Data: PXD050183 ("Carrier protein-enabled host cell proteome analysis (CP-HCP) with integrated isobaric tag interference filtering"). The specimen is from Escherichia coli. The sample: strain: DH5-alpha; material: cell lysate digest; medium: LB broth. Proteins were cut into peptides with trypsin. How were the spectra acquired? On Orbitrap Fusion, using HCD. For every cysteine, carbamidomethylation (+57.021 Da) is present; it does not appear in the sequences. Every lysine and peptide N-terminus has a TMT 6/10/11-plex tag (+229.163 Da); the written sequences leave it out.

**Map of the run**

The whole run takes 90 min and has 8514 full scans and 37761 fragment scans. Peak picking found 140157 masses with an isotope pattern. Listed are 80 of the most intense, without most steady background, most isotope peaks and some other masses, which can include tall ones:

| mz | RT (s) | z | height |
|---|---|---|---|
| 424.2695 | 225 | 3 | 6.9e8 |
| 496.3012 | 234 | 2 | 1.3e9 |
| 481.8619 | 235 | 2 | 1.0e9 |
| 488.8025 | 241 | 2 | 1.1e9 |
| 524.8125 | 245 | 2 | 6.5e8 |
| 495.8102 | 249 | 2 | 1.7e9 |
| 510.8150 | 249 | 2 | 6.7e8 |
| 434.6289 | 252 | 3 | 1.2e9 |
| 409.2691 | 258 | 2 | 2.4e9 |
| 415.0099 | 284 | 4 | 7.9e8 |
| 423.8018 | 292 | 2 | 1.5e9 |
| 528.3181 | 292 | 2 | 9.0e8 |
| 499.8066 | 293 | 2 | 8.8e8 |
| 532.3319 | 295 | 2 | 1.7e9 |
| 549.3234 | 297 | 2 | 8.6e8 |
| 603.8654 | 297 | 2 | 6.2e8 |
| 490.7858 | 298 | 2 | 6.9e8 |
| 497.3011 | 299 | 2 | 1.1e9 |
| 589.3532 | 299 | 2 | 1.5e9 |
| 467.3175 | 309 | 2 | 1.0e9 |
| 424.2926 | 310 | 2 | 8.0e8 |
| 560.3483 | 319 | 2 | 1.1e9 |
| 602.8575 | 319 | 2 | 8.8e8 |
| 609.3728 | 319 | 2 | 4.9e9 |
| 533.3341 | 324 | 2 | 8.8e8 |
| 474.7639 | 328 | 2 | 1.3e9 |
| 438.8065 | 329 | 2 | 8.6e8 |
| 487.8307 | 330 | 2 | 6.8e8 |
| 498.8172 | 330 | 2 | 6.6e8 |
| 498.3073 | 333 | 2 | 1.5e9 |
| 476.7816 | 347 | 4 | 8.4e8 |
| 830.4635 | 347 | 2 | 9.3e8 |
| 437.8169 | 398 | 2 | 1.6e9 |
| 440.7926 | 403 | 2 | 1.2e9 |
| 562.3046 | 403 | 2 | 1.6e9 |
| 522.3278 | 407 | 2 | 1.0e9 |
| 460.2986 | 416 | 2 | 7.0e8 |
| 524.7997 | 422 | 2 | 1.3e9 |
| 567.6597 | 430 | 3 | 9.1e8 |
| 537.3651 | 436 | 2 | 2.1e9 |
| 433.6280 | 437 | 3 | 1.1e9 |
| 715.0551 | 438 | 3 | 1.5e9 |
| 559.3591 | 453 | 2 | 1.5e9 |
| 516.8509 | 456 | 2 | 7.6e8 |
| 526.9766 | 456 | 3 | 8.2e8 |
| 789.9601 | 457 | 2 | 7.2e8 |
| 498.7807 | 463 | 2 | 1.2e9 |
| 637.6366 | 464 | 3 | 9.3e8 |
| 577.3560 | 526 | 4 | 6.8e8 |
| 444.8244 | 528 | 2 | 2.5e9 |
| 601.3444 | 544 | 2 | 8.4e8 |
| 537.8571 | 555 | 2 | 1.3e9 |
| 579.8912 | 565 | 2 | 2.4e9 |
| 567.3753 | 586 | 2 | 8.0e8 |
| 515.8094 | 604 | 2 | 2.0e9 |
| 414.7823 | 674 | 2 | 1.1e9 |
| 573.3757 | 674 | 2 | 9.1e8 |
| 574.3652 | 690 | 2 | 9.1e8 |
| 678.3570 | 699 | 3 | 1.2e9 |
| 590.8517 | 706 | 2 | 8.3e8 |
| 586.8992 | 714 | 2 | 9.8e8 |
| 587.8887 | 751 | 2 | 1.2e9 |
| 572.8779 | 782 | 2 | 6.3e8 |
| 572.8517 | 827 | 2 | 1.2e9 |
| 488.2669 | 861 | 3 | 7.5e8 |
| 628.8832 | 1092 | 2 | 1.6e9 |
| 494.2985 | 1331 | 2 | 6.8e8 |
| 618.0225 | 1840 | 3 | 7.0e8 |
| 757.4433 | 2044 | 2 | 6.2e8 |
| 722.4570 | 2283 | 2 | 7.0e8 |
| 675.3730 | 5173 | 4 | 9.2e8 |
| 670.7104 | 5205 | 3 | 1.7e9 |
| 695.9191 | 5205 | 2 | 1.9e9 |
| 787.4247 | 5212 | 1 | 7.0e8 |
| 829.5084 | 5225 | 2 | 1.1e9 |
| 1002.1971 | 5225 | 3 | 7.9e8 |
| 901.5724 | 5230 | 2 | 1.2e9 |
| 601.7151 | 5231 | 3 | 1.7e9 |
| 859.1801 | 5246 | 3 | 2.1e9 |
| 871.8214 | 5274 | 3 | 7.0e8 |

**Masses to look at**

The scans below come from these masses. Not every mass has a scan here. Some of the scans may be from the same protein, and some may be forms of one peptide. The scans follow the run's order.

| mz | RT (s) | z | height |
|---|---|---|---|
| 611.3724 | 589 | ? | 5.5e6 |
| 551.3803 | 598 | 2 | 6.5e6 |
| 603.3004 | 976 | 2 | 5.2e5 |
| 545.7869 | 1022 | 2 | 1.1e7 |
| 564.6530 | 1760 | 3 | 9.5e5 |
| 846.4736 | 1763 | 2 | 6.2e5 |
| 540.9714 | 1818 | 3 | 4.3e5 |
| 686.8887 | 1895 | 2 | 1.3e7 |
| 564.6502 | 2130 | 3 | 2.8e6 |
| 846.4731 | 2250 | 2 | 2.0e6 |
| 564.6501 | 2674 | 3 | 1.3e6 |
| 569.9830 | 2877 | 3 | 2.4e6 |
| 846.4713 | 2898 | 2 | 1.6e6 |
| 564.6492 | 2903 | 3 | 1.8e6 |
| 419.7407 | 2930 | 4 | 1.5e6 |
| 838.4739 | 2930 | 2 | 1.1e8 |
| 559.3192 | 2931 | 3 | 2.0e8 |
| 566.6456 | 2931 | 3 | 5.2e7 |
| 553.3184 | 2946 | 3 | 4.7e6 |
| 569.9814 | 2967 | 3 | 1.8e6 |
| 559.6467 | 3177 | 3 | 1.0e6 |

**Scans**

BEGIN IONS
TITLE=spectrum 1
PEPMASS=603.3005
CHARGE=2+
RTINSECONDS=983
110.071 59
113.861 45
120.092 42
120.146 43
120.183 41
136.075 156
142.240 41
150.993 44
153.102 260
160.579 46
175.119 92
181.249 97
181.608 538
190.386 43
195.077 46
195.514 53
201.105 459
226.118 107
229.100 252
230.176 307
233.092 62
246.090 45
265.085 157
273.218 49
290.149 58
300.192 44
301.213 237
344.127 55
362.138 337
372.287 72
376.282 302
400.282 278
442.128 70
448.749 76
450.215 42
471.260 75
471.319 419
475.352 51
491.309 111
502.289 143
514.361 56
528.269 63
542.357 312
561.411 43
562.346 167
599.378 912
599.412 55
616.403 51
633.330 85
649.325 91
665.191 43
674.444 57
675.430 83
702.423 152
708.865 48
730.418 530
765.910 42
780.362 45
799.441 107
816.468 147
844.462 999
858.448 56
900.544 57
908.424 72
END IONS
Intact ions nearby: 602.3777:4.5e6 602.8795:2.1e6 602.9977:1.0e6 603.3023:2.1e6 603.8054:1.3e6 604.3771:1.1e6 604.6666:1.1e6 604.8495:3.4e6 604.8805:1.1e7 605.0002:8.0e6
Fragment matches:
844.462  b7
599.378  b5
730.418  b6
471.319  b3
362.138  y3
542.357  b4
400.282  b2
301.213  b1
265.085  y2
702.423  a6
816.468  a7
372.287  a2
514.361  a4
344.127  y3-H2O
273.218  a1
Proposed peptide: AVAAGMNPMD
ID confidence: 99%
Close rivals: none in contention
From: Chaperonin GroEL (groEL, P0A6F7)

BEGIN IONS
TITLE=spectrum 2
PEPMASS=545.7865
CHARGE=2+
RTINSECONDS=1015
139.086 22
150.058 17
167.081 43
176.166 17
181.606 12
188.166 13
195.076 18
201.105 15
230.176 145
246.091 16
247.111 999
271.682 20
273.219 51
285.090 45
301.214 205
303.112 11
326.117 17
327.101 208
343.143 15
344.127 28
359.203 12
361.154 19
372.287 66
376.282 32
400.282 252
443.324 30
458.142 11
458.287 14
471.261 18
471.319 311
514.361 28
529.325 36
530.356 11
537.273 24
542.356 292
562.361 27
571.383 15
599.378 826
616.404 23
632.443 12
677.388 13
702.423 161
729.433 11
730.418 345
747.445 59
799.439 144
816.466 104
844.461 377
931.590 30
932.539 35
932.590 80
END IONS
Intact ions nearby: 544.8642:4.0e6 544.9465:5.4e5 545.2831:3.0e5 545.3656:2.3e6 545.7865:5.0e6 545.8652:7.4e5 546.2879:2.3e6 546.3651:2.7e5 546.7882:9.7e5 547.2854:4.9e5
Compared with scan 1, the neutral mass is about 115.03 Da lighter. Recurring here: scan 1's b1, b2, b3, b4, b5, b6 and b7. Moved by the same mass: scan 1's y2 to 150.058 (y1 here), y3 to 247.111 (y2 here).
Fragment matches:
247.111  y2
599.378  b5
844.461  b7
730.418  b6
471.319  b3
542.356  b4
400.282  b2
301.214  b1
702.423  a6
816.466  a7
372.287  a2
273.219  a1
443.324  a3
344.127  y3-NH3
514.361  a4
537.273  p-NH3++
361.154  y3
150.058  y1
246.091  int MN
343.143  y3-H2O
571.383  a5
303.112  int GMN
Proposed peptide: AVAAGMNPM
ID confidence: 99%
Close rivals: none in contention
From: Chaperonin GroEL (groEL, P0A6F7)

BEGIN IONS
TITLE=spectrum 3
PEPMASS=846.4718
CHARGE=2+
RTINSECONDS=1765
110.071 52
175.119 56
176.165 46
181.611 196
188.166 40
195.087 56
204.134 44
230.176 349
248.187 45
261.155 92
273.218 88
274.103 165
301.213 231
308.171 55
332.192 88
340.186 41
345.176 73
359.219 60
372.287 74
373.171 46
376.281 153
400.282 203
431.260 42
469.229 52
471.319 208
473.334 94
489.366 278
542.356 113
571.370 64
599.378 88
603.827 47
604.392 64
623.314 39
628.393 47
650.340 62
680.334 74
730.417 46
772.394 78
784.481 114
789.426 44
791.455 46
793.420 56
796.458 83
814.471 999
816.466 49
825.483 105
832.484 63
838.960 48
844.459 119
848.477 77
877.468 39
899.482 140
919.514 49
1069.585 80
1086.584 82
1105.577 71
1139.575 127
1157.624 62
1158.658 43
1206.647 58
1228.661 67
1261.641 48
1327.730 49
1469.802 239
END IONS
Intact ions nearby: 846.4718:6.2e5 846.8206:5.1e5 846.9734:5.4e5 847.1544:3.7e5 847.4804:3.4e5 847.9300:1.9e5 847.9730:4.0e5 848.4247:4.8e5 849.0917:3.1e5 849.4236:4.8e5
Relative to scan 1, the neutral mass is about 486.34 Da heavier. Shared peaks include scan 1's b1, b2, b3, b4, b5, b6 and b7. Shifted by that mass: that scan's y3 to 848.477 (y5 here).
Fragment matches:
814.471  p-CH4SO++
489.366  y2
301.213  b1
471.319  b3
400.282  b2
376.281  y1
844.459  b7
784.481  y5-CH4SO
542.356  b4
599.378  b5
273.218  a1
848.477  y5
372.287  a2
1228.661  y10-CH4SO
604.392  y3
1157.624  y9-CH4SO
816.466  a7
1327.730  y11-CH4SO
730.417  b6
Proposed peptide: AVAAGMNPM(ox)DLK
ID confidence: 98%
Close rivals: none in contention
From: Chaperonin GroEL (groEL, P0A6F7)

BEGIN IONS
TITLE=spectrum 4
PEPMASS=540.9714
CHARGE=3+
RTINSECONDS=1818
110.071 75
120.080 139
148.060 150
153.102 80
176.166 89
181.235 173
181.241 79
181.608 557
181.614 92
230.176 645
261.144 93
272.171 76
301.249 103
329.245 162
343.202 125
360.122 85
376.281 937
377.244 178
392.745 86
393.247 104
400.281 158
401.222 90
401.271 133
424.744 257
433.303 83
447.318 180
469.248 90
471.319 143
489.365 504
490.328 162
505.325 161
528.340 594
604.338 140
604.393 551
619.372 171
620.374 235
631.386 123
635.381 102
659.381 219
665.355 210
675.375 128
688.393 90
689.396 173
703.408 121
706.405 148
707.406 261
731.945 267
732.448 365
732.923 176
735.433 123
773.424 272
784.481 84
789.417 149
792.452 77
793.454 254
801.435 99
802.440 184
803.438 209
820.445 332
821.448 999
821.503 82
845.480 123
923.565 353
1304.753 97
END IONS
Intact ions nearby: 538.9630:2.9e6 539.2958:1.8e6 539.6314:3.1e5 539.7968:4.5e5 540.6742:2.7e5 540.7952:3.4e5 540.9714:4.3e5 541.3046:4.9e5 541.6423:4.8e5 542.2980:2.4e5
Relative to scan 3, this peptide measures about 71.04 Da lighter. The peaks in common include that scan's y1, y2 and y3. Shifted by that mass: that scan's b2 to 329.245 (b1 here), b3 to 400.281 (b2 here), b4 to 471.319 (b3 here), b5 to 528.340 (b4 here).
Fragment matches:
376.281  y1
528.340  b4
604.393  y3
489.365  y2
329.245  b1
400.281  b2
789.417  b6
471.319  b3
675.375  b5
735.433  y4
301.249  a1
Proposed peptide: VAAGM(ox)NPMDLK
ID confidence: 55%
Close rivals: VAAGMNPM(ox)DLK, probability 45%
Same sequence; the site is what is uncertain.
From: Chaperonin GroEL (groEL, P0A6F7)

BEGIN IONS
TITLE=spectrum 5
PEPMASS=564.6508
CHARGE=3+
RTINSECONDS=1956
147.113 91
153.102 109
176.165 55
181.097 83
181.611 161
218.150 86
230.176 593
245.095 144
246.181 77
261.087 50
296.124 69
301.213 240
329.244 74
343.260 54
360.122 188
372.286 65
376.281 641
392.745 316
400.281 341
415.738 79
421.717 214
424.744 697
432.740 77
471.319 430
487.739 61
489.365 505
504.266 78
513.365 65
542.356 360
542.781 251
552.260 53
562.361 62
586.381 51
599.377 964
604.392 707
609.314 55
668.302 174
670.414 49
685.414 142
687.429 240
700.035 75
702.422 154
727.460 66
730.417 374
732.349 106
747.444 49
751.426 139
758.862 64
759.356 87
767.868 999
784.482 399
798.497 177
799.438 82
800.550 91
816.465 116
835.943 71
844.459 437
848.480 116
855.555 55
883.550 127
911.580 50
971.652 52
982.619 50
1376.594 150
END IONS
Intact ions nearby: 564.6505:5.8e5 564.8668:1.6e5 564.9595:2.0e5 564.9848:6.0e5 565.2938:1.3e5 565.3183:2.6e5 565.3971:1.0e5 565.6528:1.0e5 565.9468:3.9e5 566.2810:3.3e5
The same neutral mass as scan 3, in a different charge state, but 3 min later. The peaks in common include that scan's b4, b5, b6, b7, y1, y2, y3 and y5.
Fragment matches:
599.377  b5
604.392  y3
424.744  y5++
376.281  y1
489.365  y2
844.459  b7
471.319  b3
784.482  y5-CH4SO
730.417  b6
542.356  b4
400.281  b2
392.745  y5-CH4SO++
301.213  b1
687.429  y4-CH4SO
702.422  a6
751.426  y4
816.465  a7
848.480  y5
415.738  y5-H2O++
372.286  a2
586.381  y3-H2O
Proposed peptide: AVAAGMNPM(ox)DLK
ID confidence: 99%
Close rivals: none in contention
From: Chaperonin GroEL (groEL, P0A6F7)

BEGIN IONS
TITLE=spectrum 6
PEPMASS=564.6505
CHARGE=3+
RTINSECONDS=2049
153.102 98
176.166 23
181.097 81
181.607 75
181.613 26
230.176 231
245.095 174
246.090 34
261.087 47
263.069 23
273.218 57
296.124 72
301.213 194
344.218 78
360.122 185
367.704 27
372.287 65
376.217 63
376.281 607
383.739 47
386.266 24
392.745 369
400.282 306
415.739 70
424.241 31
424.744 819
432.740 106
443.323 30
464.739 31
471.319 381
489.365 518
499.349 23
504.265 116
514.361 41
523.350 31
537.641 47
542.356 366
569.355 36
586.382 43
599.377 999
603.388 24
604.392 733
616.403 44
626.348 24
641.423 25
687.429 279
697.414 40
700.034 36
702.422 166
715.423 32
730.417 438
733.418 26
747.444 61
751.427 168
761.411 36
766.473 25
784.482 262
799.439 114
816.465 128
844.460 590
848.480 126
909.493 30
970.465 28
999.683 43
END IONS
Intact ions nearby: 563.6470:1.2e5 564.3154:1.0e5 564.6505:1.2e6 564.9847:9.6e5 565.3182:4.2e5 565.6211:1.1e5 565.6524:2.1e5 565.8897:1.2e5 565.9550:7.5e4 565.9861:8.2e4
The same neutral mass as scan 3, at another charge, but 5 min later. Shared peaks include that scan's b4, b5, b6, b7, y1, y2, y3 and y5.
Fragment matches:
599.377  b5
424.744  y5++
604.392  y3
376.281  y1
844.460  b7
489.365  y2
730.417  b6
471.319  b3
392.745  y5-CH4SO++
542.356  b4
400.282  b2
687.429  y4-CH4SO
784.482  y5-CH4SO
301.213  b1
751.427  y4
702.422  a6
816.465  a7
848.480  y5
344.218  y4-CH4SO++
415.739  y5-H2O++
372.287  a2
376.217  y4++
273.218  a1
586.382  y3-H2O
514.361  a4
443.323  a3
367.704  y4-NH3++
733.418  y4-H2O
Proposed peptide: AVAAGMNPM(ox)DLK
ID confidence: 99%
Close rivals: none in contention
From: Chaperonin GroEL (groEL, P0A6F7)

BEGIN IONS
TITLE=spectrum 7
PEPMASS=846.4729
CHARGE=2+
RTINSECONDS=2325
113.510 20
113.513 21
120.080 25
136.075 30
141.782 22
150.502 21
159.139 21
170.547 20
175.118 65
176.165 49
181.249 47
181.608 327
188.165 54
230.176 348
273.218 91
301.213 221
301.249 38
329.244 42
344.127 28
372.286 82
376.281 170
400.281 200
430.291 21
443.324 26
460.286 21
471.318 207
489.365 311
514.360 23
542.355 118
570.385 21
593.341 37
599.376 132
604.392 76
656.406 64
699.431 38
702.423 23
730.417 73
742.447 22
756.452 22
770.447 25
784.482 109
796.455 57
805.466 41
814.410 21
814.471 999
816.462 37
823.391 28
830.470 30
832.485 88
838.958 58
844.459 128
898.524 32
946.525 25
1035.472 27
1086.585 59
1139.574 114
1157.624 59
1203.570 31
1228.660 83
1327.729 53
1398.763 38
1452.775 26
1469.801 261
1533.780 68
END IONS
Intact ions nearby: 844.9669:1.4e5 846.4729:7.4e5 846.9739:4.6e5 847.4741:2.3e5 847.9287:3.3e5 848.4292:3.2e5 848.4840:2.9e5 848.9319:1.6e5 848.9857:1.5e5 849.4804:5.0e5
The same neutral mass as scan 5, at another charge, but 6 min later. Shared peaks include that scan's b3, b4, b5, b6, b7, y1, y2 and y3.
Fragment matches:
814.471  p-CH4SO++
489.365  y2
301.213  b1
471.318  b3
400.281  b2
376.281  y1
599.376  b5
844.459  b7
542.355  b4
784.482  y5-CH4SO
273.218  a1
1228.660  y10-CH4SO
372.286  a2
604.392  y3
730.417  b6
1157.624  y9-CH4SO
1086.585  y8-CH4SO
1327.729  y11-CH4SO
816.462  a7
898.524  y6-CH4SO
1203.570  b10
830.470  y5-H2O
443.324  a3
514.360  a4
702.423  a6
Proposed peptide: AVAAGMNPM(ox)DLK
ID confidence: 95%
Close rivals: AVAAGM(ox)NPMDLK, probability 5%
Same sequence; the site is what is uncertain.
From: Chaperonin GroEL (groEL, P0A6F7)

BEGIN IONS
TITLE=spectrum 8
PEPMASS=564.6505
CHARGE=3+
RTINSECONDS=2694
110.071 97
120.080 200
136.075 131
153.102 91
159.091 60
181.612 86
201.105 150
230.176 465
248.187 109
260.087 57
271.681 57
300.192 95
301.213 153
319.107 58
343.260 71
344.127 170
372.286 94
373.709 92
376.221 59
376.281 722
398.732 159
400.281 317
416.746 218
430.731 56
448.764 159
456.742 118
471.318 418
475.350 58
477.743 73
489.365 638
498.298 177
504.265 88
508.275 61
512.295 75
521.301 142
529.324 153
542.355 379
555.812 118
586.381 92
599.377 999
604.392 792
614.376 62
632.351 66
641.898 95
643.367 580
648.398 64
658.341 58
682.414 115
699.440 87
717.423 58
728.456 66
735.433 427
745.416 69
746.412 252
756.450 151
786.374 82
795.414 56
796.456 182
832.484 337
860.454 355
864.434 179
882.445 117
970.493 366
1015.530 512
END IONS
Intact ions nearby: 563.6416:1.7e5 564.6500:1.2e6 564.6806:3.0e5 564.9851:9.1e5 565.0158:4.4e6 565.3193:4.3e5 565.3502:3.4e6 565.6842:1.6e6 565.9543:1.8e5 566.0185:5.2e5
Same precursor as scan 6, but 11 min later. A modification may sit on another residue here, which would move the fragments between the two sites. Recurring here: scan 6's b1, b2, b3, b4, b5, y1, y2 and y3.
Fragment matches:
599.377  b5
604.392  y3
376.281  y1
489.365  y2
735.433  y4
471.318  b3
542.355  b4
860.454  b7
832.484  y5
400.281  b2
746.412  b6
416.746  y5++
796.456  b7-CH4SO
301.213  b1
682.414  b6-CH4SO
372.286  a2
586.381  y3-H2O
717.423  y4-H2O
Proposed peptide: AVAAGM(ox)NPMDLK
ID confidence: 99%
Close rivals: none in contention
From: Chaperonin GroEL (groEL, P0A6F7)

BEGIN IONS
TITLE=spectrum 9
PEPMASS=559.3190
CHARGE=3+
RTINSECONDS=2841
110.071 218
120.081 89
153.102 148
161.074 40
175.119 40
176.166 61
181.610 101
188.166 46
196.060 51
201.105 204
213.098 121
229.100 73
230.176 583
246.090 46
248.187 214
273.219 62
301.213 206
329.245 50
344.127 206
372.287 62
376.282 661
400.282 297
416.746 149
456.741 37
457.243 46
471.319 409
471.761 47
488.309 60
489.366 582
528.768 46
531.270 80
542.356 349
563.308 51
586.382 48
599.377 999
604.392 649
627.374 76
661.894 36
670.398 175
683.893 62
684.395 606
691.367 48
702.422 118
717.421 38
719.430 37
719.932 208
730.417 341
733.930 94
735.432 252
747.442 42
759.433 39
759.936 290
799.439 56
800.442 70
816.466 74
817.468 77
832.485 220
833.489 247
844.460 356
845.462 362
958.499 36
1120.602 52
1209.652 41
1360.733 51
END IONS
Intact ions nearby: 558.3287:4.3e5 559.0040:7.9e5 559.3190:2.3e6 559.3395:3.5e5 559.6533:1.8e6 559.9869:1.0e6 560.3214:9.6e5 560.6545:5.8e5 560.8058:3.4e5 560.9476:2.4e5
Against scan 3, this peptide measures about 15.99 Da lighter. The peaks in common include scan 3's b3, b4, b5, b6, b7, y1, y2 and y3. Shifted by that mass: scan 3's y5 to 832.485.
Fragment matches:
599.377  b5
376.282  y1
604.392  y3
489.366  y2
471.319  b3
845.462  b7 M+1
844.460  b7
542.356  b4
730.417  b6
400.282  b2
735.432  y4
832.485  y5
301.213  b1
416.746  y5++
702.422  a6
817.468  a7 M+1
816.466  a7
372.287  a2
273.219  a1
586.382  y3-H2O
717.421  y4-H2O
Proposed peptide: AVAAGMNPMDLK
ID confidence: 99%
Close rivals: none in contention
From: Chaperonin GroEL (groEL, P0A6F7)

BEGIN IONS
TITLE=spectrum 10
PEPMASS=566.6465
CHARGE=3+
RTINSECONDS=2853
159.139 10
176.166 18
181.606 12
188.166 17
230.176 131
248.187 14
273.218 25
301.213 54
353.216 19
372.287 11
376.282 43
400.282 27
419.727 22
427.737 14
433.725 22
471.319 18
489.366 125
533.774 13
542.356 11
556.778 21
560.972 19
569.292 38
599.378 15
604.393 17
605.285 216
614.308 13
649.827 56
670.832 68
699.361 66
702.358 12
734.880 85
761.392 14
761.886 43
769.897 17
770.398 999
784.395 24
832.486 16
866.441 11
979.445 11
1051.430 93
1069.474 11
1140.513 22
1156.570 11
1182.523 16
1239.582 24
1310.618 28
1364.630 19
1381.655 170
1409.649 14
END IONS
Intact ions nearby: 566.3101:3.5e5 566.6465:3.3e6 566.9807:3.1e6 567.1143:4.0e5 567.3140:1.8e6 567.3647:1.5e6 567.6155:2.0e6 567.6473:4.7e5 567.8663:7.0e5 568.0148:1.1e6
Fragment matches: -
Proposed peptide: no peptide assigned

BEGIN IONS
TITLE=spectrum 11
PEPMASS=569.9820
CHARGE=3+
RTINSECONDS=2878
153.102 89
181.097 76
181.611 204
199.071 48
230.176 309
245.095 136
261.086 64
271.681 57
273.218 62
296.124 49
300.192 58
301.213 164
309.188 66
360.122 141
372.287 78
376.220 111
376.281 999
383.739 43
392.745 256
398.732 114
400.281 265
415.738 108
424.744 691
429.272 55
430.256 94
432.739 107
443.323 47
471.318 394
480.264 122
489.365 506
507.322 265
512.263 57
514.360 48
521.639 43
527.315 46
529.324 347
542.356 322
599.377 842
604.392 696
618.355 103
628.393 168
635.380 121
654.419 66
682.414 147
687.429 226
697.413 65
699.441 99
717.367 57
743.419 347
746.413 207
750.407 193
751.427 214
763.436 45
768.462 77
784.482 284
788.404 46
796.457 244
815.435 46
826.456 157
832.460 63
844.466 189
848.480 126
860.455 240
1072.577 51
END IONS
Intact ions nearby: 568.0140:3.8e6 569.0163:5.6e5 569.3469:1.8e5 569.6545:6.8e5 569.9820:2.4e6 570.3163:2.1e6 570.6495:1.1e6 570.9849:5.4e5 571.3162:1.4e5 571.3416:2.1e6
Relative to scan 7, the neutral mass is about 15.99 Da heavier. Recurring here: that scan's b1, b2, b3, b4, b5, y1, y2 and y3. Moved by the same mass: that scan's b6 to 746.413, b7 to 860.455.
Fragment matches:
376.281  y1
599.377  b5
604.392  y3
424.744  y5++
489.365  y2
471.318  b3
542.356  b4
784.482  y5-CH4SO
400.281  b2
392.745  y5-CH4SO++
796.457  b7-CH4SO
860.455  b7
687.429  y4-CH4SO
751.427  y4
746.413  b6
301.213  b1
682.414  b6-CH4SO
848.480  y5
376.220  y4++
415.738  y5-H2O++
372.287  a2
832.460  a7
273.218  a1
514.360  a4
443.323  a3
Proposed peptide: AVAAGM(ox)NPM(ox)DLK
ID confidence: 99%
Close rivals: none in contention
From: Chaperonin GroEL (groEL, P0A6F7)

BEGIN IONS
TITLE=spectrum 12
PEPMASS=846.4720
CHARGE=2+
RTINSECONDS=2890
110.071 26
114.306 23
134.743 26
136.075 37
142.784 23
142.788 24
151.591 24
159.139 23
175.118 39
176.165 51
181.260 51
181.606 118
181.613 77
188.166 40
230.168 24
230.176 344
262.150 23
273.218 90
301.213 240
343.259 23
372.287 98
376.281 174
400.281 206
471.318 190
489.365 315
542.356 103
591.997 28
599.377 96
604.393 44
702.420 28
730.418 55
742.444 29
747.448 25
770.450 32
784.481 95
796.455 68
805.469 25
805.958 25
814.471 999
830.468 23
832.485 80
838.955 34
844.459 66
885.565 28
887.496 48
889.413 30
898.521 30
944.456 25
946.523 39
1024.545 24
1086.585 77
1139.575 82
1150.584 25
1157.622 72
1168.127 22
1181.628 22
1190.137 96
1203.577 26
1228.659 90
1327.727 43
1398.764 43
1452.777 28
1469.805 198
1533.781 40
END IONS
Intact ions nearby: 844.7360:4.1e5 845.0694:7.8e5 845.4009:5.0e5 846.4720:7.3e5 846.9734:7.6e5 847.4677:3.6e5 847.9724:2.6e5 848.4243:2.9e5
Same neutral mass as scan 6, in a different charge state, but 14 min later. The peaks in common include that scan's b3, b4, b5, b6, b7, y1, y2 and y3.
Fragment matches:
814.471  p-CH4SO++
489.365  y2
301.213  b1
400.281  b2
471.318  b3
376.281  y1
542.356  b4
372.287  a2
599.377  b5
784.481  y5-CH4SO
273.218  a1
844.459  b7
730.418  b6
604.393  y3
702.420  a6
1203.577  b10
1150.584  y8
830.468  y5-H2O
Proposed peptide: AVAAGMNPM(ox)DLK
ID confidence: 90%
Close rivals: AVAAGM(ox)NPMDLK, probability 10%
Same sequence; the site is what is uncertain.
From: Chaperonin GroEL (groEL, P0A6F7)

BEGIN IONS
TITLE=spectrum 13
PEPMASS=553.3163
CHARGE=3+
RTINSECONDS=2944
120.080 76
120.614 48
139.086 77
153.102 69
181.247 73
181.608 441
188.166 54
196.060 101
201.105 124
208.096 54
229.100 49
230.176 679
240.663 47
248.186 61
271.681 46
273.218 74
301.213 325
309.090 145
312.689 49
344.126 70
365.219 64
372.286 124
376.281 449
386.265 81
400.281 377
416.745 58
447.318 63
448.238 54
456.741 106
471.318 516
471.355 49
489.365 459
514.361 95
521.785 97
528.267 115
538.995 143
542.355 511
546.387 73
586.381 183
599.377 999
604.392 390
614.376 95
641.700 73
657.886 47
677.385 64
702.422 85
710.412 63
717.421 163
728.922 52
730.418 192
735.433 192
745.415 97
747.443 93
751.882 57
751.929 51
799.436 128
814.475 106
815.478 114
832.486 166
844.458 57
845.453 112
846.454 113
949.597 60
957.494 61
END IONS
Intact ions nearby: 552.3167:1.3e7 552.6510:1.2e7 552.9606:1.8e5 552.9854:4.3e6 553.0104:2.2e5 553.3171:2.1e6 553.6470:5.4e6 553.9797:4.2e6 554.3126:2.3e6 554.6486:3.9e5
Fragment matches: -
Proposed peptide: unassigned

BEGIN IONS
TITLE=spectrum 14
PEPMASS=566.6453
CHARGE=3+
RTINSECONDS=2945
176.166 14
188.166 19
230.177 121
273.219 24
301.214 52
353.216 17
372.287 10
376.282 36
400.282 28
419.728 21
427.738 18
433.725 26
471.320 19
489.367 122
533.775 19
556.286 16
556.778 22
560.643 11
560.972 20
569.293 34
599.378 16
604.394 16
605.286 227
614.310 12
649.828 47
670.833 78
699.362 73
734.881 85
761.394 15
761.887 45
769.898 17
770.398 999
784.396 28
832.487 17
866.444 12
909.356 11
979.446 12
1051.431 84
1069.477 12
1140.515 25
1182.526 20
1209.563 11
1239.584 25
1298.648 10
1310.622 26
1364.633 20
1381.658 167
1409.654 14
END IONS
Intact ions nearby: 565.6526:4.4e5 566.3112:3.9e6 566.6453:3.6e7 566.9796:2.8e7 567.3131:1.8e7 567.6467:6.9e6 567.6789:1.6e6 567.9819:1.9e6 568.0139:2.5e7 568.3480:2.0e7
Fragment matches: -
Proposed peptide: unassigned

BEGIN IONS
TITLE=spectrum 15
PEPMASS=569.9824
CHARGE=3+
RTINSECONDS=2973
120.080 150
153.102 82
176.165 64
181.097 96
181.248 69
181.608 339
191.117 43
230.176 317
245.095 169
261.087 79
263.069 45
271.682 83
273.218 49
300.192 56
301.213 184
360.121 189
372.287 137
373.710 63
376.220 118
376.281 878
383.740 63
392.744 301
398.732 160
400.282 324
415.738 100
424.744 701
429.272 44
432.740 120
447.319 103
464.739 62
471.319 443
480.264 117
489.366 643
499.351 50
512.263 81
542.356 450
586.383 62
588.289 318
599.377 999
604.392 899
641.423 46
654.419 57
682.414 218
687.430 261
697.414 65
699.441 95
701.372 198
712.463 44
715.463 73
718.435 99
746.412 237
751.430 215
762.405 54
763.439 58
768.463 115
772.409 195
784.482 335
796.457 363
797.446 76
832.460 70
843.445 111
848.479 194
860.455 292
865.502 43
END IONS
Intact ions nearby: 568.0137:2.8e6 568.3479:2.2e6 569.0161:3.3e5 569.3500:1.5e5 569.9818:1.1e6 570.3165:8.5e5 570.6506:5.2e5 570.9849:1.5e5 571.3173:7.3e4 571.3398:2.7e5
The same precursor as scan 11, but 2 min later. Recurring here: scan 11's b7, y1, y2, y3, y4, y4++, y5 and y5++.
Fragment matches:
599.377  b5
604.392  y3
376.281  y1
424.744  y5++
489.366  y2
542.356  b4
471.319  b3
796.457  b7-CH4SO
784.482  y5-CH4SO
400.282  b2
392.744  y5-CH4SO++
860.455  b7
687.430  y4-CH4SO
746.412  b6
682.414  b6-CH4SO
751.430  y4
848.479  y5
301.213  b1
372.287  a2
376.220  y4++
843.445  b7-NH3
415.738  y5-H2O++
832.460  a7
586.383  y3-H2O
273.218  a1
Proposed peptide: AVAAGM(ox)NPM(ox)DLK
ID confidence: 99%
Close rivals: none in contention
From: Chaperonin GroEL (groEL, P0A6F7)

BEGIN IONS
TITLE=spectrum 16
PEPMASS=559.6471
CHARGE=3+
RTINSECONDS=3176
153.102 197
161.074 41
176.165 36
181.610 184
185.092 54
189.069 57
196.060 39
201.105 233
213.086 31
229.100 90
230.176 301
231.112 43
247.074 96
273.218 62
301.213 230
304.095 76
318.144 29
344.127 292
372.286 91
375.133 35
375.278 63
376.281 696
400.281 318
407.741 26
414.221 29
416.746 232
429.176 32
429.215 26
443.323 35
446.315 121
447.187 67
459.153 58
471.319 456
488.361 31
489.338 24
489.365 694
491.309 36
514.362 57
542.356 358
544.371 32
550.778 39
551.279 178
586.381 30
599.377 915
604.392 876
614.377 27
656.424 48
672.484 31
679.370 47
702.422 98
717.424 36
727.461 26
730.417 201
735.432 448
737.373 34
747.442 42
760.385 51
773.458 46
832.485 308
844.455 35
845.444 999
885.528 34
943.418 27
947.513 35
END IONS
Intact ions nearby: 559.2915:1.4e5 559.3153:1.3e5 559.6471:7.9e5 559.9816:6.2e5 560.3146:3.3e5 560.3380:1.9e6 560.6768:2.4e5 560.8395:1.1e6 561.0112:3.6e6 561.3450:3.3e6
Against scan 9, this peptide measures about 0.98 Da heavier. Shared peaks include that scan's b5, b6, y1, y2, y3, y4, y5 and y5++. Moved by the same mass: that scan's b7 to 845.444.
Fragment matches:
845.444  b7
599.377  b5
604.392  y3
376.281  y1
489.365  y2
471.319  b3
735.432  y4
542.356  b4
400.281  b2
832.485  y5
416.746  y5++
301.213  b1
730.417  b6
702.422  a6
372.286  a2
273.218  a1
514.362  a4
717.424  y4-H2O
947.513  y6
443.323  a3
586.381  y3-H2O
407.741  y5-H2O++
Proposed peptide: AVAAGMN(deam)PMDLK
ID confidence: 99%
Close rivals: none in contention
From: Chaperonin GroEL (groEL, P0A6F7)

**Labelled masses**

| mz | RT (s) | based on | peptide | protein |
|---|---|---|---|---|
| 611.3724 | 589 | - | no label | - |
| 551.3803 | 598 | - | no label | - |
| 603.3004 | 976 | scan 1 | AVAAGMNPMD | groEL |
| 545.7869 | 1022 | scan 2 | AVAAGMNPM | groEL |
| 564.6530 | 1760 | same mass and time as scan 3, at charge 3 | AVAAGMNPM(ox)DLK | groEL |
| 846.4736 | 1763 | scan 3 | AVAAGMNPM(ox)DLK | groEL |
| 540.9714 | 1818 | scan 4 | VAAGM(ox)NPMDLK (site uncertain) | groEL |
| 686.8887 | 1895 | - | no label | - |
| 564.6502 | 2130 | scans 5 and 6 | AVAAGMNPM(ox)DLK | groEL |
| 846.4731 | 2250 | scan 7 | AVAAGMNPM(ox)DLK (site uncertain) | groEL |
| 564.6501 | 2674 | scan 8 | AVAAGM(ox)NPMDLK | groEL |
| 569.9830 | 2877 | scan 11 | AVAAGM(ox)NPM(ox)DLK | groEL |
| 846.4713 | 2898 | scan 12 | AVAAGMNPM(ox)DLK (site uncertain) | groEL |
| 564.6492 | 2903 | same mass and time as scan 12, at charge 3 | AVAAGMNPM(ox)DLK (site uncertain) | groEL |
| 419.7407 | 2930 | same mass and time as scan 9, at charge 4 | AVAAGMNPMDLK | groEL |
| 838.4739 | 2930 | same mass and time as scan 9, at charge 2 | AVAAGMNPMDLK | groEL |
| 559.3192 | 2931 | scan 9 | AVAAGMNPMDLK | groEL |
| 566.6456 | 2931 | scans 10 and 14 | no label | - |
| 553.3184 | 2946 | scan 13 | no label | - |
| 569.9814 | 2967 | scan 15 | AVAAGM(ox)NPM(ox)DLK | groEL |
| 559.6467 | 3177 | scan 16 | AVAAGMN(deam)PMDLK | groEL |

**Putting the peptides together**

- Scans 1, 2, 3, 4, 5, 6, 7, 8, 9, 11, 12, 15 and 16: 4 peptides of Chaperonin GroEL (groEL, P0A6F7). These scans cover residues 106-117 of its 548 residues.